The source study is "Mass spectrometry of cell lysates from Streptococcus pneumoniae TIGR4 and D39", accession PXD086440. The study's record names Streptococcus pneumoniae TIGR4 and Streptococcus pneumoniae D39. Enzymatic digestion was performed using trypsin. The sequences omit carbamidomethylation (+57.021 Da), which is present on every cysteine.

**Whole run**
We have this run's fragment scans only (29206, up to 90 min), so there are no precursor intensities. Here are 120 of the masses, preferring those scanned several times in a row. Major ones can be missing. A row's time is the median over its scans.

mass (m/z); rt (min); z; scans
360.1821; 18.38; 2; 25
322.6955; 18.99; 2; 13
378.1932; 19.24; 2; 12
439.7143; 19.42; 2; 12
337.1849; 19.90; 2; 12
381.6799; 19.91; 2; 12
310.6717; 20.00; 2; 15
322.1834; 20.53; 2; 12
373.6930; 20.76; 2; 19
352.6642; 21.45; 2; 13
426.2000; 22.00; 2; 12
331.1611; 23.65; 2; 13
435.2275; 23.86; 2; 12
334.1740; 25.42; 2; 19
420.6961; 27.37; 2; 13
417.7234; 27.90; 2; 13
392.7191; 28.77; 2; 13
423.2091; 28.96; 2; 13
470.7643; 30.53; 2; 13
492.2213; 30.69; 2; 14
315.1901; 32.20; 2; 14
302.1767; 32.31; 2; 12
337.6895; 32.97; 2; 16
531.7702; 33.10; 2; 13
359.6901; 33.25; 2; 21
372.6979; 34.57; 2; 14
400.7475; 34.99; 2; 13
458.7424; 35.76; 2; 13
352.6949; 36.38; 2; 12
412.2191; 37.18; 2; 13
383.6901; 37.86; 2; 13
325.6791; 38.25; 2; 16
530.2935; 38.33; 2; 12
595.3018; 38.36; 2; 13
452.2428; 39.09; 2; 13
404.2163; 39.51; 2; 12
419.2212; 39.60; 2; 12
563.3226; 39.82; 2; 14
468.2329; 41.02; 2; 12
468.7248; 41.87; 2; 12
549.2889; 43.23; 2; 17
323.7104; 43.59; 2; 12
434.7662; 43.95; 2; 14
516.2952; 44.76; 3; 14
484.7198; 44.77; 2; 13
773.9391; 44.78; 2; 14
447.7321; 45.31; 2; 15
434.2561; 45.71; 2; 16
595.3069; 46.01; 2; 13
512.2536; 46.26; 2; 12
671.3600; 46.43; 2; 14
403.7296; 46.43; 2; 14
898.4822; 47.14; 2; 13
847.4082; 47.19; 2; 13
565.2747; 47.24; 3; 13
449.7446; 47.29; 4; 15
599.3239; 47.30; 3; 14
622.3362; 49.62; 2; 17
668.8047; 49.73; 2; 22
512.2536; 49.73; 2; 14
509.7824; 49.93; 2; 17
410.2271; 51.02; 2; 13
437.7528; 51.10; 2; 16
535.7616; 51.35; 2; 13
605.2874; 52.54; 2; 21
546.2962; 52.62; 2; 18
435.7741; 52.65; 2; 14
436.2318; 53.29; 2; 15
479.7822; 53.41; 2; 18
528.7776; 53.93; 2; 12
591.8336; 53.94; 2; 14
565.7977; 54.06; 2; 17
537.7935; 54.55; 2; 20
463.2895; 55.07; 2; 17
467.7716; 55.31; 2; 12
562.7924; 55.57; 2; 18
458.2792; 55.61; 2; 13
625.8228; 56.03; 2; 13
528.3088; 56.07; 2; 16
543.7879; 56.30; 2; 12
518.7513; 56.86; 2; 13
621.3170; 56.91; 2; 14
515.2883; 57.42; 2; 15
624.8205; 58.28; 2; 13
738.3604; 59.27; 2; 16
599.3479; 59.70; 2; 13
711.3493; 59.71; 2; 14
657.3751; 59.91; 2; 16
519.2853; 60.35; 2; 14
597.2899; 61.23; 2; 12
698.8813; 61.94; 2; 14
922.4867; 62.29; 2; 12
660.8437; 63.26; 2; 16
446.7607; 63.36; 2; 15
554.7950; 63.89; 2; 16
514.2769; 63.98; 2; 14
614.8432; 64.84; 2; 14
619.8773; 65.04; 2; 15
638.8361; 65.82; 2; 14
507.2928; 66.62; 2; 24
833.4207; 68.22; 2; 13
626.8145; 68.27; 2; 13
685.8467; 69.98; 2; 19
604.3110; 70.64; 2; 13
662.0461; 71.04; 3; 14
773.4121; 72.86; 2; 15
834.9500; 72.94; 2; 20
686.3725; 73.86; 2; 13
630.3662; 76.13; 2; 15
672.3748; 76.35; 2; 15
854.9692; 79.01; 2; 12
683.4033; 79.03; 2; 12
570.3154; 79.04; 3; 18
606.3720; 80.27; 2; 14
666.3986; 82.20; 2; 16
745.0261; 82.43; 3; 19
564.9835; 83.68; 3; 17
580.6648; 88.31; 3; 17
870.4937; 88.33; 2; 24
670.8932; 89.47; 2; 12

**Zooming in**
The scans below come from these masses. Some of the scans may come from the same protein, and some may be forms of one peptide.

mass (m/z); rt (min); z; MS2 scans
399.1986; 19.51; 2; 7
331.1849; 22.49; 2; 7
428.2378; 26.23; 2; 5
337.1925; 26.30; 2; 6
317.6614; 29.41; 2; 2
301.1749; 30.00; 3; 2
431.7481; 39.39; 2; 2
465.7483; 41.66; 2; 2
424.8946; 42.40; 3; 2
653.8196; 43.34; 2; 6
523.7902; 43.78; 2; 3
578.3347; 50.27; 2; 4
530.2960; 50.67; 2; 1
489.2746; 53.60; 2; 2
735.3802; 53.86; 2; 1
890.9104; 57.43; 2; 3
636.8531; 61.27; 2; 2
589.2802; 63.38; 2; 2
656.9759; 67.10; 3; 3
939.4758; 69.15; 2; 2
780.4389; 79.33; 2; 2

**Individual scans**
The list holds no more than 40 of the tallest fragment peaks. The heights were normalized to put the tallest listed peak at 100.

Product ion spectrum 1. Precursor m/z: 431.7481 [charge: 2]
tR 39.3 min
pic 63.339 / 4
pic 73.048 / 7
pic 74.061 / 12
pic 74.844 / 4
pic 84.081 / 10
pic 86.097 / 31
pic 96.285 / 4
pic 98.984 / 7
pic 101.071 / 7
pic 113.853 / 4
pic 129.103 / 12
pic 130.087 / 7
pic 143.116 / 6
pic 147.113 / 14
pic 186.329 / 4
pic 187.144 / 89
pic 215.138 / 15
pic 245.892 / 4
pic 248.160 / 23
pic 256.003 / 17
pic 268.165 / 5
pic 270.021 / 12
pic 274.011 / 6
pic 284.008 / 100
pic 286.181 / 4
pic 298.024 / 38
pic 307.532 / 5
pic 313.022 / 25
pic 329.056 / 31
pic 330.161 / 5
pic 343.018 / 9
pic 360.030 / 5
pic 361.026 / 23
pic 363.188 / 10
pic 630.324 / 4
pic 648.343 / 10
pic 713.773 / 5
Ranking: {"TLATIDTK": 0.98}
Source protein: DNA polymerase I (polA, P59199)
Peaks accounted for:
- 147.113: y1
- 248.160: y2
- 363.188: y3
- 215.138: b2
- 286.181: b3
- 129.103: y1-H2O
- 130.087: y1-NH3
- 268.165: b3-H2O
- 74.061: a1
- 187.144: a2
- 84.081: immonium K-NH3
- 86.097: immonium L/I

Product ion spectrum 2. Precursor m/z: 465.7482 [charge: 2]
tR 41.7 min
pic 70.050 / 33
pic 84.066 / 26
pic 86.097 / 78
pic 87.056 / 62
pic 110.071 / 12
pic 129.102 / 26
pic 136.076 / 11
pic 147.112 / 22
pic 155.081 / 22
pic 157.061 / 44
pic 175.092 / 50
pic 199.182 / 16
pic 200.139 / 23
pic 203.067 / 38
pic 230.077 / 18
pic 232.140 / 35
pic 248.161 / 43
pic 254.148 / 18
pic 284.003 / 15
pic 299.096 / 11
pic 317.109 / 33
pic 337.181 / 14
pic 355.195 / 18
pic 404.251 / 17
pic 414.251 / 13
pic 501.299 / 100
Ranking: {"SDNIPGVTK": 0.99}
Source protein: DNA polymerase I (polA, P59199)
Peaks accounted for:
- 147.112: y1
- 248.161: y2
- 404.251: y4
- 501.299: y5
- 203.067: b2
- 317.109: b3
- 129.102: y1-H2O
- 299.096: b3-H2O
- 155.081: PG internal
- 230.077: DN internal
- 254.148: PGV internal
- 355.195: PGVT internal
- 86.097: immonium L/I
- 87.056: immonium N

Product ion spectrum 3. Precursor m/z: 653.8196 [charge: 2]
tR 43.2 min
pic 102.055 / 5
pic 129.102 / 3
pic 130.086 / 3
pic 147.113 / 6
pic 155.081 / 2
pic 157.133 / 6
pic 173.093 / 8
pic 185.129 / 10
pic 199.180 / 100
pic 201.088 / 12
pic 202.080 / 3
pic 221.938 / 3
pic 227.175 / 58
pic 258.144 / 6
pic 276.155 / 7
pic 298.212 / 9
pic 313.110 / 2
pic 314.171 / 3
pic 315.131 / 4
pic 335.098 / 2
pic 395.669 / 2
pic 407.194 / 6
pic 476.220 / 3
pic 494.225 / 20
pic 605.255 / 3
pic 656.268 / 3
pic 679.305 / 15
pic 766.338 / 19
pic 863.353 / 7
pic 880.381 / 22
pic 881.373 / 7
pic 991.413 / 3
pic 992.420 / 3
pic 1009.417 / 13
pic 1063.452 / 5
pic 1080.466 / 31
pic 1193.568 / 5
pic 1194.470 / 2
Ranking: {"ILAENSGQSMEK": 0.99}
Source protein: ATP-dependent Clp protease proteolytic subunit (clpP, Q04LF4)
Peaks accounted for:
- 147.113: y1
- 276.155: y2
- 407.194: y3
- 494.225: y4
- 679.305: y6
- 766.338: y7
- 880.381: y8
- 1009.417: y9
- 1080.466: y10
- 227.175: b2
- 298.212: b3
- 129.102: y1-H2O
- 130.086: y1-NH3
- 258.144: y2-H2O
- 476.220: y4-H2O
- 605.255: y5-NH3
- 863.353: y8-NH3
- 991.413: y9-H2O
- 199.180: a2
- 157.133: LA-CO internal
- 173.093: AE-CO internal
- 185.129: LA internal
- 201.088: AE internal
- 202.080: NS internal
- 314.171: LAE internal
- 315.131: AEN internal
- 102.055: immonium E
- 992.420: y9-H2O 13C

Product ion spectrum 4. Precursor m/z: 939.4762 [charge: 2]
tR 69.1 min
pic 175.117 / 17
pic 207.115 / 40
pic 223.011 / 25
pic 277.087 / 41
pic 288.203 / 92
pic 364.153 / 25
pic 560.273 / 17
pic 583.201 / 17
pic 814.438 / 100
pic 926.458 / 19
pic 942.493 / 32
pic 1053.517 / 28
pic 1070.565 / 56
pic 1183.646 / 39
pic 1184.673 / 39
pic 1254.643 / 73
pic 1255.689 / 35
Ranking: {"SFEM(+15.99)IALQQPVSQDLR": 0.90}
Source protein: Phosphate-specific transport system accessory protein PhoU (SPD_1227, A0A0H2ZMB2)
Peaks accounted for:
- 175.117: y1
- 288.203: y2
- 814.438: y7
- 942.493: y8
- 1070.565: y9
- 1183.646: y10
- 364.153: b3
- 1053.517: y9-NH3
- 560.273: b5-CH4SO
- 207.115: a2
- 277.087: EM(+15.99) internal

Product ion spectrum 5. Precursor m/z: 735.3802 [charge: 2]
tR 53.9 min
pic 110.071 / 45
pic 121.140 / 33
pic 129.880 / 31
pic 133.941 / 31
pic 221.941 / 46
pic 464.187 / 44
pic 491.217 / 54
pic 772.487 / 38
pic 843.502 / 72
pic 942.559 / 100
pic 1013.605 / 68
Ranking: {"M(+15.99)GDHAVAIAQATIR": 0.60, "something unlisted": 0.40}
Source protein: Phosphate-specific transport system accessory protein PhoU (SPD_1227, A0A0H2ZMB2), if the peptide is right
Peaks accounted for:
- 843.502: y8
- 942.559: y9
- 1013.605: y10
- 464.187: b5-CH4SO
- 110.071: immonium H

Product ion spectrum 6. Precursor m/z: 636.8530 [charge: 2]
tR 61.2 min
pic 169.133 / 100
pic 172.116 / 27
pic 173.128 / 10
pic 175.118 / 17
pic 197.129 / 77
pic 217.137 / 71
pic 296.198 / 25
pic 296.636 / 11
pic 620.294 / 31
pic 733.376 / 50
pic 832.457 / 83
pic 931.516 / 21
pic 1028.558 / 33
Ranking: {"MIPVVIEQTSR": 0.99}
Source protein: ATP-dependent Clp protease proteolytic subunit (clpP, Q04LF4)
Peaks accounted for:
- 175.118: y1
- 620.294: y5
- 733.376: y6
- 832.457: y7
- 931.516: y8
- 1028.558: y9
- 217.137: a2

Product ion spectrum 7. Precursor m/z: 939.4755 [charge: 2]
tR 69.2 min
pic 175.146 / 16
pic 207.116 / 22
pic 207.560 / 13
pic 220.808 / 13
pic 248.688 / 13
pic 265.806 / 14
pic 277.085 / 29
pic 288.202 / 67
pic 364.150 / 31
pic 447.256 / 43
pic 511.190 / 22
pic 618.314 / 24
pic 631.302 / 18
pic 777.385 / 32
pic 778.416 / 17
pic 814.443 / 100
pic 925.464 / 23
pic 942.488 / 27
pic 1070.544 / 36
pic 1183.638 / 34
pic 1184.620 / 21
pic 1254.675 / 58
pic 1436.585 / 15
Same precursor as scan 4 and at about the same time. The peaks in common include that scan's b3, y2, y7, y8, y9 and y10.
Ranking: {"SFEM(+15.99)IALQQPVSQDLR": 0.99}
Source protein: Phosphate-specific transport system accessory protein PhoU (SPD_1227, A0A0H2ZMB2)
Peaks accounted for:
- 288.202: y2
- 618.314: y5
- 814.443: y7
- 942.488: y8
- 1070.544: y9
- 1183.638: y10
- 1254.675: y11
- 364.150: b3
- 511.190: b4
- 925.464: y8-NH3
- 631.302: b6-CH4SO
- 207.116: a2
- 277.085: EM(+15.99) internal

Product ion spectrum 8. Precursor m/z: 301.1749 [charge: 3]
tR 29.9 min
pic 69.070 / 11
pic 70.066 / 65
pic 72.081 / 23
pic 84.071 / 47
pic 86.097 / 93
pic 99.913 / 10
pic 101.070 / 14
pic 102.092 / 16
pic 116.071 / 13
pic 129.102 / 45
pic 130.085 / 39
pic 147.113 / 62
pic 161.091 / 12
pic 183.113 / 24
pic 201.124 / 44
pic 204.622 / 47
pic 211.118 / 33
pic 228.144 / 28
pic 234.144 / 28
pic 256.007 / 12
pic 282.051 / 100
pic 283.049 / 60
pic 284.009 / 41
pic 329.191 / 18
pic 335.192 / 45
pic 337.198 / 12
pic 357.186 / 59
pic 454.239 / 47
Ranking: {"AREPITSK": 0.99}
Source protein: Ribose-phosphate pyrophosphokinase 1 (prs1, P65239)
Peaks accounted for:
- 147.113: y1
- 234.144: y2
- 335.192: y3
- 228.144: b2
- 357.186: b3
- 454.239: b4
- 129.102: y1-H2O
- 130.085: y1-NH3
- 211.118: b2-NH3
- 329.191: a3
- 70.066: immonium P
- 86.097: immonium L/I

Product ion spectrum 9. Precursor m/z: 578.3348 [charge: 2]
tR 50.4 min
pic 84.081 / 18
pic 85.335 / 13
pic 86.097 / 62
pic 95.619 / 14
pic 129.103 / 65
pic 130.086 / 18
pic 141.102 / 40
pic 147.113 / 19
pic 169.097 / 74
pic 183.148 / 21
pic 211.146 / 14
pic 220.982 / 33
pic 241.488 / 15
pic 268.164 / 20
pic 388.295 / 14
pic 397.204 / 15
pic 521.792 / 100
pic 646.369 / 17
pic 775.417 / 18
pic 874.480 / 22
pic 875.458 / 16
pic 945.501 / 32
Ranking: {"IPAVEEEIKK": 0.99}
Source protein: Phosphate-specific transport system accessory protein PhoU (SPD_1227, A0A0H2ZMB2)
Peaks accounted for:
- 147.113: y1
- 388.295: y3
- 646.369: y5
- 775.417: y6
- 874.480: y7
- 521.792: y9++
- 211.146: b2
- 129.103: y1-H2O
- 130.086: y1-NH3
- 183.148: a2
- 141.102: PA-CO internal
- 169.097: PA internal
- 268.164: PAV internal
- 84.081: immonium K-NH3
- 86.097: immonium L/I

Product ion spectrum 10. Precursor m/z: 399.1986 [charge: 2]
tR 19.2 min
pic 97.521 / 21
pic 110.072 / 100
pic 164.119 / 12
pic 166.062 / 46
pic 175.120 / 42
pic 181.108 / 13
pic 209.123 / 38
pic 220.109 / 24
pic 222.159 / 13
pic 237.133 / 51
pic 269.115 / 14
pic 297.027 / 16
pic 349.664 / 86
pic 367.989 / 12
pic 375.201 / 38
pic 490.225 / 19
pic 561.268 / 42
Ranking: {"VHADAER": 0.99}
Source protein: ATP-dependent Clp protease proteolytic subunit (clpP, Q04LF4)
Peaks accounted for:
- 175.120: y1
- 375.201: y3
- 490.225: y4
- 561.268: y5
- 349.664: y6++
- 237.133: b2
- 110.072: immonium H

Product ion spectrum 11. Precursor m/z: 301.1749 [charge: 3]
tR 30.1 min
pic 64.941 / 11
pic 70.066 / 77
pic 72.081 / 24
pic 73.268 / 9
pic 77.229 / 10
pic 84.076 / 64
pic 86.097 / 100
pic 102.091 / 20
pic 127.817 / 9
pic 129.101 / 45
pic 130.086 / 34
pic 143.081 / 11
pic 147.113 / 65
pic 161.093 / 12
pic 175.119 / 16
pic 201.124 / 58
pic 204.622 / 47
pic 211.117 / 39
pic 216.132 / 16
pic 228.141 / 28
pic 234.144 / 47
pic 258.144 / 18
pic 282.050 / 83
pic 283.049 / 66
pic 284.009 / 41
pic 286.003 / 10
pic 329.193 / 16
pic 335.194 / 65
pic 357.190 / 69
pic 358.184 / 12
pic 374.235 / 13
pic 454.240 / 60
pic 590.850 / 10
Same precursor as scan 8 and at about the same time. The peaks in common include that scan's b2, b3, b4, y1, y2 and y3.
Ranking: {"AREPITSK": 0.99}
Source protein: Ribose-phosphate pyrophosphokinase 1 (prs1, P65239)
Peaks accounted for:
- 147.113: y1
- 234.144: y2
- 335.194: y3
- 228.141: b2
- 357.190: b3
- 454.240: b4
- 129.101: y1-H2O
- 130.086: y1-NH3
- 216.132: y2-H2O
- 211.117: b2-NH3
- 329.193: a3
- 70.066: immonium P
- 86.097: immonium L/I

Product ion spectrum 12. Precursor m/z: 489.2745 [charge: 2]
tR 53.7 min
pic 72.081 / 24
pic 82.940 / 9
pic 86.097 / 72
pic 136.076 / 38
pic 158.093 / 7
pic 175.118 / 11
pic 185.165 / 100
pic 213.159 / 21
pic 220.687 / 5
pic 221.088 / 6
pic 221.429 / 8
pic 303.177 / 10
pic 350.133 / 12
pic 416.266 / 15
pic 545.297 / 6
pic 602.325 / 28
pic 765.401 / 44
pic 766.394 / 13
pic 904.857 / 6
Ranking: {"LVYGELAGR": 0.99}
Source protein: Purine nucleoside phosphorylase (SPD_0726, A0A0H2ZMH6)
Peaks accounted for:
- 175.118: y1
- 303.177: y3
- 416.266: y4
- 545.297: y5
- 602.325: y6
- 213.159: b2
- 158.093: y1-NH3
- 185.165: a2
- 350.133: YGE internal
- 72.081: immonium V
- 86.097: immonium L/I
- 136.076: immonium Y

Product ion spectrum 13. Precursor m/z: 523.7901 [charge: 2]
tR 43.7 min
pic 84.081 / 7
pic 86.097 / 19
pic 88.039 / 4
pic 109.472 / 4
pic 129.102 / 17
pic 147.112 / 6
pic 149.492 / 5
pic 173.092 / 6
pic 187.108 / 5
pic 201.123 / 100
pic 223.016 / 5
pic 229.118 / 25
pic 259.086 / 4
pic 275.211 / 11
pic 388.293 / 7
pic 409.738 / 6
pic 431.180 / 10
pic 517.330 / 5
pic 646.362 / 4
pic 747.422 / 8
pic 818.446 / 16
Ranking: {"DLATEEIKK": 0.99}
Source protein: Phosphate-specific transport system accessory protein PhoU (SPD_1227, A0A0H2ZMB2)
Peaks accounted for:
- 147.112: y1
- 275.211: y2
- 388.293: y3
- 517.330: y4
- 747.422: y6
- 818.446: y7
- 409.738: y7++
- 229.118: b2
- 129.102: y1-H2O
- 88.039: a1
- 201.123: a2
- 173.092: AT internal
- 84.081: immonium K-NH3
- 86.097: immonium L/I

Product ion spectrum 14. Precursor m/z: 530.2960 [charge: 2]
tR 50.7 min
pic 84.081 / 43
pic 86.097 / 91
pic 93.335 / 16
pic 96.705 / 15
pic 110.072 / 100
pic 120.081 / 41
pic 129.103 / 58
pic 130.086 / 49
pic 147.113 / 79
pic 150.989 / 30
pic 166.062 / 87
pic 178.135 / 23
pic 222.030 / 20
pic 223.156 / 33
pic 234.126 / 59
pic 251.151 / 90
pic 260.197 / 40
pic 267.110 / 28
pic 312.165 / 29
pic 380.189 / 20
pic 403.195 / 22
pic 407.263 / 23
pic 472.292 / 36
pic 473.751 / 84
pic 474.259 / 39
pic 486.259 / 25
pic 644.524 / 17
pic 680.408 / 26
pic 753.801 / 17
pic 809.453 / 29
Ranking: {"IHETATFLK": 0.99}
Source protein: Purine nucleoside phosphorylase (SPD_0726, A0A0H2ZMH6)
Peaks accounted for:
- 147.113: y1
- 260.197: y2
- 407.263: y3
- 680.408: y6
- 809.453: y7
- 473.751: y8++
- 251.151: b2
- 380.189: b3
- 129.103: y1-H2O
- 130.086: y1-NH3
- 223.156: a2
- 267.110: HE internal
- 84.081: immonium K-NH3
- 86.097: immonium L/I
- 110.072: immonium H
- 120.081: immonium F

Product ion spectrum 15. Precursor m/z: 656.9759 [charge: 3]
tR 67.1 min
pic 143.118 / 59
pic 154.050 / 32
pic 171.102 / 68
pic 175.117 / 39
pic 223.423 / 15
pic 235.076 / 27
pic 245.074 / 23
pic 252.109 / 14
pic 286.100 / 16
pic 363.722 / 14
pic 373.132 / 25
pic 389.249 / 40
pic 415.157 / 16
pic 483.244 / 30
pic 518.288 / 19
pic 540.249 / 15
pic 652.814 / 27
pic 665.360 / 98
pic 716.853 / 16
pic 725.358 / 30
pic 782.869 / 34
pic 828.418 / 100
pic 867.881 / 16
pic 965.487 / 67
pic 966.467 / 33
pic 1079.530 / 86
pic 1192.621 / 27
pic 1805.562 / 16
Ranking: {"VASM(+15.99)DEQINHYFETIR": 0.99}
Source protein: Phosphate-specific transport system accessory protein PhoU (SPD_1227, A0A0H2ZMB2)
Peaks accounted for:
- 175.117: y1
- 389.249: y3
- 518.288: y4
- 665.360: y5
- 828.418: y6
- 965.487: y7
- 483.244: y7++
- 1079.530: y8
- 1192.621: y9
- 725.358: y11++
- 782.869: y12++
- 716.853: y11-NH3++
- 143.118: a2
- 235.076: SM(+15.99) internal
- 245.074: DE internal
- 252.109: NH internal
- 373.132: DEQ internal

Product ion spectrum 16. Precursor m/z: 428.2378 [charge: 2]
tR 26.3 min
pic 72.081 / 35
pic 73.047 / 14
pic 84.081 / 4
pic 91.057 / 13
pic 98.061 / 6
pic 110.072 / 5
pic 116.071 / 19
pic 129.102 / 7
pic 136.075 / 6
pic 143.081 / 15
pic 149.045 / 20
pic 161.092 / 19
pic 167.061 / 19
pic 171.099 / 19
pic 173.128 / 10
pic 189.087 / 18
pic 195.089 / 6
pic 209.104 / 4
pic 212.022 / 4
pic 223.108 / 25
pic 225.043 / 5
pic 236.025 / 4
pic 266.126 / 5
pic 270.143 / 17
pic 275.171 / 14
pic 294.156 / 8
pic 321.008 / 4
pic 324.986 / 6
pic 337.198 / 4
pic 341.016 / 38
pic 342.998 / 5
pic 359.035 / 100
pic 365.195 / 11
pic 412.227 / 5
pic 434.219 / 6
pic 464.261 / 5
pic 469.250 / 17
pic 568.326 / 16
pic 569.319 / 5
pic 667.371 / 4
Ranking: {"STVVGHAGK": 0.99}
Source protein: Purine nucleoside phosphorylase (SPD_0726, A0A0H2ZMH6)
Peaks accounted for:
- 275.171: y3
- 412.227: y4
- 469.250: y5
- 568.326: y6
- 189.087: b2
- 129.102: y1-H2O
- 270.143: b3-H2O
- 161.092: a2
- 266.126: GHA internal
- 294.156: VGH internal
- 365.195: VGHA internal
- 72.081: immonium V
- 84.081: immonium K-NH3
- 110.072: immonium H

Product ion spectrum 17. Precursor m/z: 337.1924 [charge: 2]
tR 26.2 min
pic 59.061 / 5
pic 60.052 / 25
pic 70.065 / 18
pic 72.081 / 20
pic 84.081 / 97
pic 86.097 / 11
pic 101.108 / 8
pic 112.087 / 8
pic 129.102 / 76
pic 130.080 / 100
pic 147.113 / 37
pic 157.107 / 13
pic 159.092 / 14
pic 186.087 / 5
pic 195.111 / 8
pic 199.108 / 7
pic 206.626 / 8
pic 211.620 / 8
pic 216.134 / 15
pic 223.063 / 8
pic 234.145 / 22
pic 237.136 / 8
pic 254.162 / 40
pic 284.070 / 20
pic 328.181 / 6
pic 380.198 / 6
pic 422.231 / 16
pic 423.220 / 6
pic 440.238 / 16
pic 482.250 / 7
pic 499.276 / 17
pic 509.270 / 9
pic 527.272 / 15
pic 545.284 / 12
Ranking: no reliable match

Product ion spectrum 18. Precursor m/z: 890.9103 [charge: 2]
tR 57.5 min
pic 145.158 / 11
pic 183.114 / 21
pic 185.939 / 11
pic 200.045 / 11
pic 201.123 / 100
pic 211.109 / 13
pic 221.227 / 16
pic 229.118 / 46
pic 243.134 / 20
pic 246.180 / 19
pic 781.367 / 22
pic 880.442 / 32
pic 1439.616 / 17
Ranking: {"EVIEDDAEVNEYEVK": 0.90}
Source protein: Phosphate-specific transport system accessory protein PhoU (SPD_1227, A0A0H2ZMB2)
Peaks accounted for:
- 246.180: y2
- 781.367: y6
- 880.442: y7
- 1439.616: y12
- 229.118: b2
- 211.109: b2-H2O
- 201.123: a2
- 243.134: IE internal

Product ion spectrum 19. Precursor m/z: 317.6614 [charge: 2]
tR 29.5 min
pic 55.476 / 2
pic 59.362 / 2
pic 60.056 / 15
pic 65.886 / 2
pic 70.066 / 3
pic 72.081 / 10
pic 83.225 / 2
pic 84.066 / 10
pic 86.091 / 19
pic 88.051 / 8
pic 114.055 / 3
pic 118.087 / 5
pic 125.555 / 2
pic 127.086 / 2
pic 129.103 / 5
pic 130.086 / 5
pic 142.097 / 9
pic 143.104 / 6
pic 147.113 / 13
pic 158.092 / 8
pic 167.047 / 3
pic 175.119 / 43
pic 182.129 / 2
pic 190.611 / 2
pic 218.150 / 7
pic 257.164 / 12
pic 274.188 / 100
Ranking: no confident match

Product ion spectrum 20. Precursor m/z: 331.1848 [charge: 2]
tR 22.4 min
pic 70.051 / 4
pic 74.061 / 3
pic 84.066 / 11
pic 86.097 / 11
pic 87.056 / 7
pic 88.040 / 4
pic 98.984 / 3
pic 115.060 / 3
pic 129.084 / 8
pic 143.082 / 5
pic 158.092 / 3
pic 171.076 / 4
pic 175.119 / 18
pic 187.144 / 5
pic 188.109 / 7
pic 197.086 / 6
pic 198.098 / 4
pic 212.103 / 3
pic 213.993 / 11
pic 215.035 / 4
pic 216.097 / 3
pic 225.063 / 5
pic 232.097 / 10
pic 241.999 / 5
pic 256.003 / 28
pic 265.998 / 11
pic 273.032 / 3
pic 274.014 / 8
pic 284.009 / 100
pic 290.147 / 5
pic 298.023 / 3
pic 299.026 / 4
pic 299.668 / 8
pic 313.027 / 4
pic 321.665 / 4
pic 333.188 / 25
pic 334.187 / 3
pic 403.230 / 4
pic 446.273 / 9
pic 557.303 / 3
Ranking: none found

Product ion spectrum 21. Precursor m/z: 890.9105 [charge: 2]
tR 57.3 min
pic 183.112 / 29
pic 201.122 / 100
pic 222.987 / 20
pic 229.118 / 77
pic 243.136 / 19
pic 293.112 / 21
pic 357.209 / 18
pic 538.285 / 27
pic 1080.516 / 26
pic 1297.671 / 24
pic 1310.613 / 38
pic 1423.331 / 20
Ranking: {"EVIEDDAEVNEYEVK": 0.60, "something unlisted": 0.40}
Source protein: Phosphate-specific transport system accessory protein PhoU (SPD_1227, A0A0H2ZMB2), if the peptide is right
Peaks accounted for:
- 538.285: y4
- 1080.516: y9
- 229.118: b2
- 357.209: y3-H2O
- 201.122: a2
- 243.136: IE internal
- 293.112: EY internal

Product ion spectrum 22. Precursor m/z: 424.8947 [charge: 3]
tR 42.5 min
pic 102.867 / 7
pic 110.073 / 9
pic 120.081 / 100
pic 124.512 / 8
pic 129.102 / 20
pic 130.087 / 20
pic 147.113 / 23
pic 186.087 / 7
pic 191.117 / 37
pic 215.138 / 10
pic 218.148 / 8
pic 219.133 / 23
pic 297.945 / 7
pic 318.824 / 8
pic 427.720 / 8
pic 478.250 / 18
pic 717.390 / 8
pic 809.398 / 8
Ranking: {"AFVTHDRDLAK": 0.99}
Source protein: Phosphate-specific transport system accessory protein PhoU (SPD_1227, A0A0H2ZMB2)
Peaks accounted for:
- 147.113: y1
- 218.148: y2
- 717.390: y6
- 427.720: y7++
- 478.250: y8++
- 129.102: y1-H2O
- 130.087: y1-NH3
- 809.398: b7-H2O
- 191.117: a2
- 110.073: immonium H
- 120.081: immonium F

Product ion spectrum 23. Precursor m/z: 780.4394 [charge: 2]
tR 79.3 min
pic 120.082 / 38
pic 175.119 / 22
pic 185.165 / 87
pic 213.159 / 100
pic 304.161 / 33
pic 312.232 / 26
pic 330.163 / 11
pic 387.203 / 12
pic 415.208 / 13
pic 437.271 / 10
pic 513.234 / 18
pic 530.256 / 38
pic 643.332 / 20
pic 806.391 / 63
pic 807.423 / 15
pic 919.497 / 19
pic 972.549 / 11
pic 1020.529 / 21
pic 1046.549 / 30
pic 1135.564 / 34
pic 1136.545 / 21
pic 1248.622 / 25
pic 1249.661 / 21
Ranking: {"LVVLDTIYLPEER": 0.99}
Source protein: Ribose-phosphate pyrophosphokinase 1 (prs1, P65239)
Peaks accounted for:
- 175.119: y1
- 304.161: y2
- 530.256: y4
- 643.332: y5
- 806.391: y6
- 919.497: y7
- 1020.529: y8
- 1135.564: y9
- 1248.622: y10
- 213.159: b2
- 312.232: b3
- 513.234: y4-NH3
- 185.165: a2
- 330.163: LDT internal

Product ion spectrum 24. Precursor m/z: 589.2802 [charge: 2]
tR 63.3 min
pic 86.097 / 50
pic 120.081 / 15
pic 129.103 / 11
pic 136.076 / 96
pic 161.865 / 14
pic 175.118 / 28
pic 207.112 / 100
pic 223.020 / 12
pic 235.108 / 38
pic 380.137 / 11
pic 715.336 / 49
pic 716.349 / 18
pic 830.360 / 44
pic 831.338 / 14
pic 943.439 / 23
Ranking: {"AYIDTYFER": 0.99}
Source protein: DNA polymerase I (polA, P59199)
Peaks accounted for:
- 175.118: y1
- 715.336: y5
- 830.360: y6
- 943.439: y7
- 235.108: b2
- 207.112: a2
- 86.097: immonium L/I
- 120.081: immonium F
- 136.076: immonium Y

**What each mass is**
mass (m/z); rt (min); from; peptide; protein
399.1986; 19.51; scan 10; VHADAER; clpP
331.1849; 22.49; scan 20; unlabelled; -
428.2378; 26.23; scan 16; STVVGHAGK; Purine nucleoside phosphorylase (A0A0H2ZMH6)
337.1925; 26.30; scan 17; unlabelled; -
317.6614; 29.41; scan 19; unlabelled; -
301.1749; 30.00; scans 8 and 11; AREPITSK; prs1
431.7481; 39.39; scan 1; TLATIDTK; polA
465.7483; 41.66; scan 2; SDNIPGVTK; polA
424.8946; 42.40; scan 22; AFVTHDRDLAK; Phosphate-specific transport system accessory protein PhoU (A0A0H2ZMB2)
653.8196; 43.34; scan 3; ILAENSGQSMEK; clpP
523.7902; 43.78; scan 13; DLATEEIKK; Phosphate-specific transport system accessory protein PhoU (A0A0H2ZMB2)
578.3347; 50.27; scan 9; IPAVEEEIKK; Phosphate-specific transport system accessory protein PhoU (A0A0H2ZMB2)
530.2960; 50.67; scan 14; IHETATFLK; Purine nucleoside phosphorylase (A0A0H2ZMH6)
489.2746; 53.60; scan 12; LVYGELAGR; Purine nucleoside phosphorylase (A0A0H2ZMH6)
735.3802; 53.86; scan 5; M(+15.99)GDHAVAIAQATIR (uncertain); Phosphate-specific transport system accessory protein PhoU (A0A0H2ZMB2), if the peptide is right
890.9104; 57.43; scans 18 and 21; EVIEDDAEVNEYEVK; Phosphate-specific transport system accessory protein PhoU (A0A0H2ZMB2)
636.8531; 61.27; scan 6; MIPVVIEQTSR; clpP
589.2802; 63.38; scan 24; AYIDTYFER; polA
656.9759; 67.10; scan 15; VASM(+15.99)DEQINHYFETIR; Phosphate-specific transport system accessory protein PhoU (A0A0H2ZMB2)
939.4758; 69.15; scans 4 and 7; SFEM(+15.99)IALQQPVSQDLR; Phosphate-specific transport system accessory protein PhoU (A0A0H2ZMB2)
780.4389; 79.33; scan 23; LVVLDTIYLPEER; prs1

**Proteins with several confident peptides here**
- Scans 1, 2 and 24: 3 peptides of DNA polymerase I (polA, P59199). These scans cover residues 192-200, 247-254 and 735-743 of its 877 residues.
- Scans 3, 6 and 10: 3 peptides of ATP-dependent Clp protease proteolytic subunit (clpP, Q04LF4). These scans cover residues 1-11 and 153-171 of its 196 residues.
- Scans 4, 7, 9, 13, 15, 18 and 22: 6 peptides of Phosphate-specific transport system accessory protein PhoU (SPD_1227, A0A0H2ZMB2). These scans cover residues 34-59, 64-79, 114-123 and 150-174 of its 217 residues. Scans 5 and 21 may belong here too.
- Scans 8, 11 and 23: 2 peptides of Ribose-phosphate pyrophosphokinase 1 (prs1, P65239). These scans cover residues 105-112 and 273-285 of its 322 residues.
- Scans 12, 14 and 16: 3 peptides of Purine nucleoside phosphorylase (SPD_0726, A0A0H2ZMH6). These scans cover residues 7-15 and 56-73 of its 269 residues.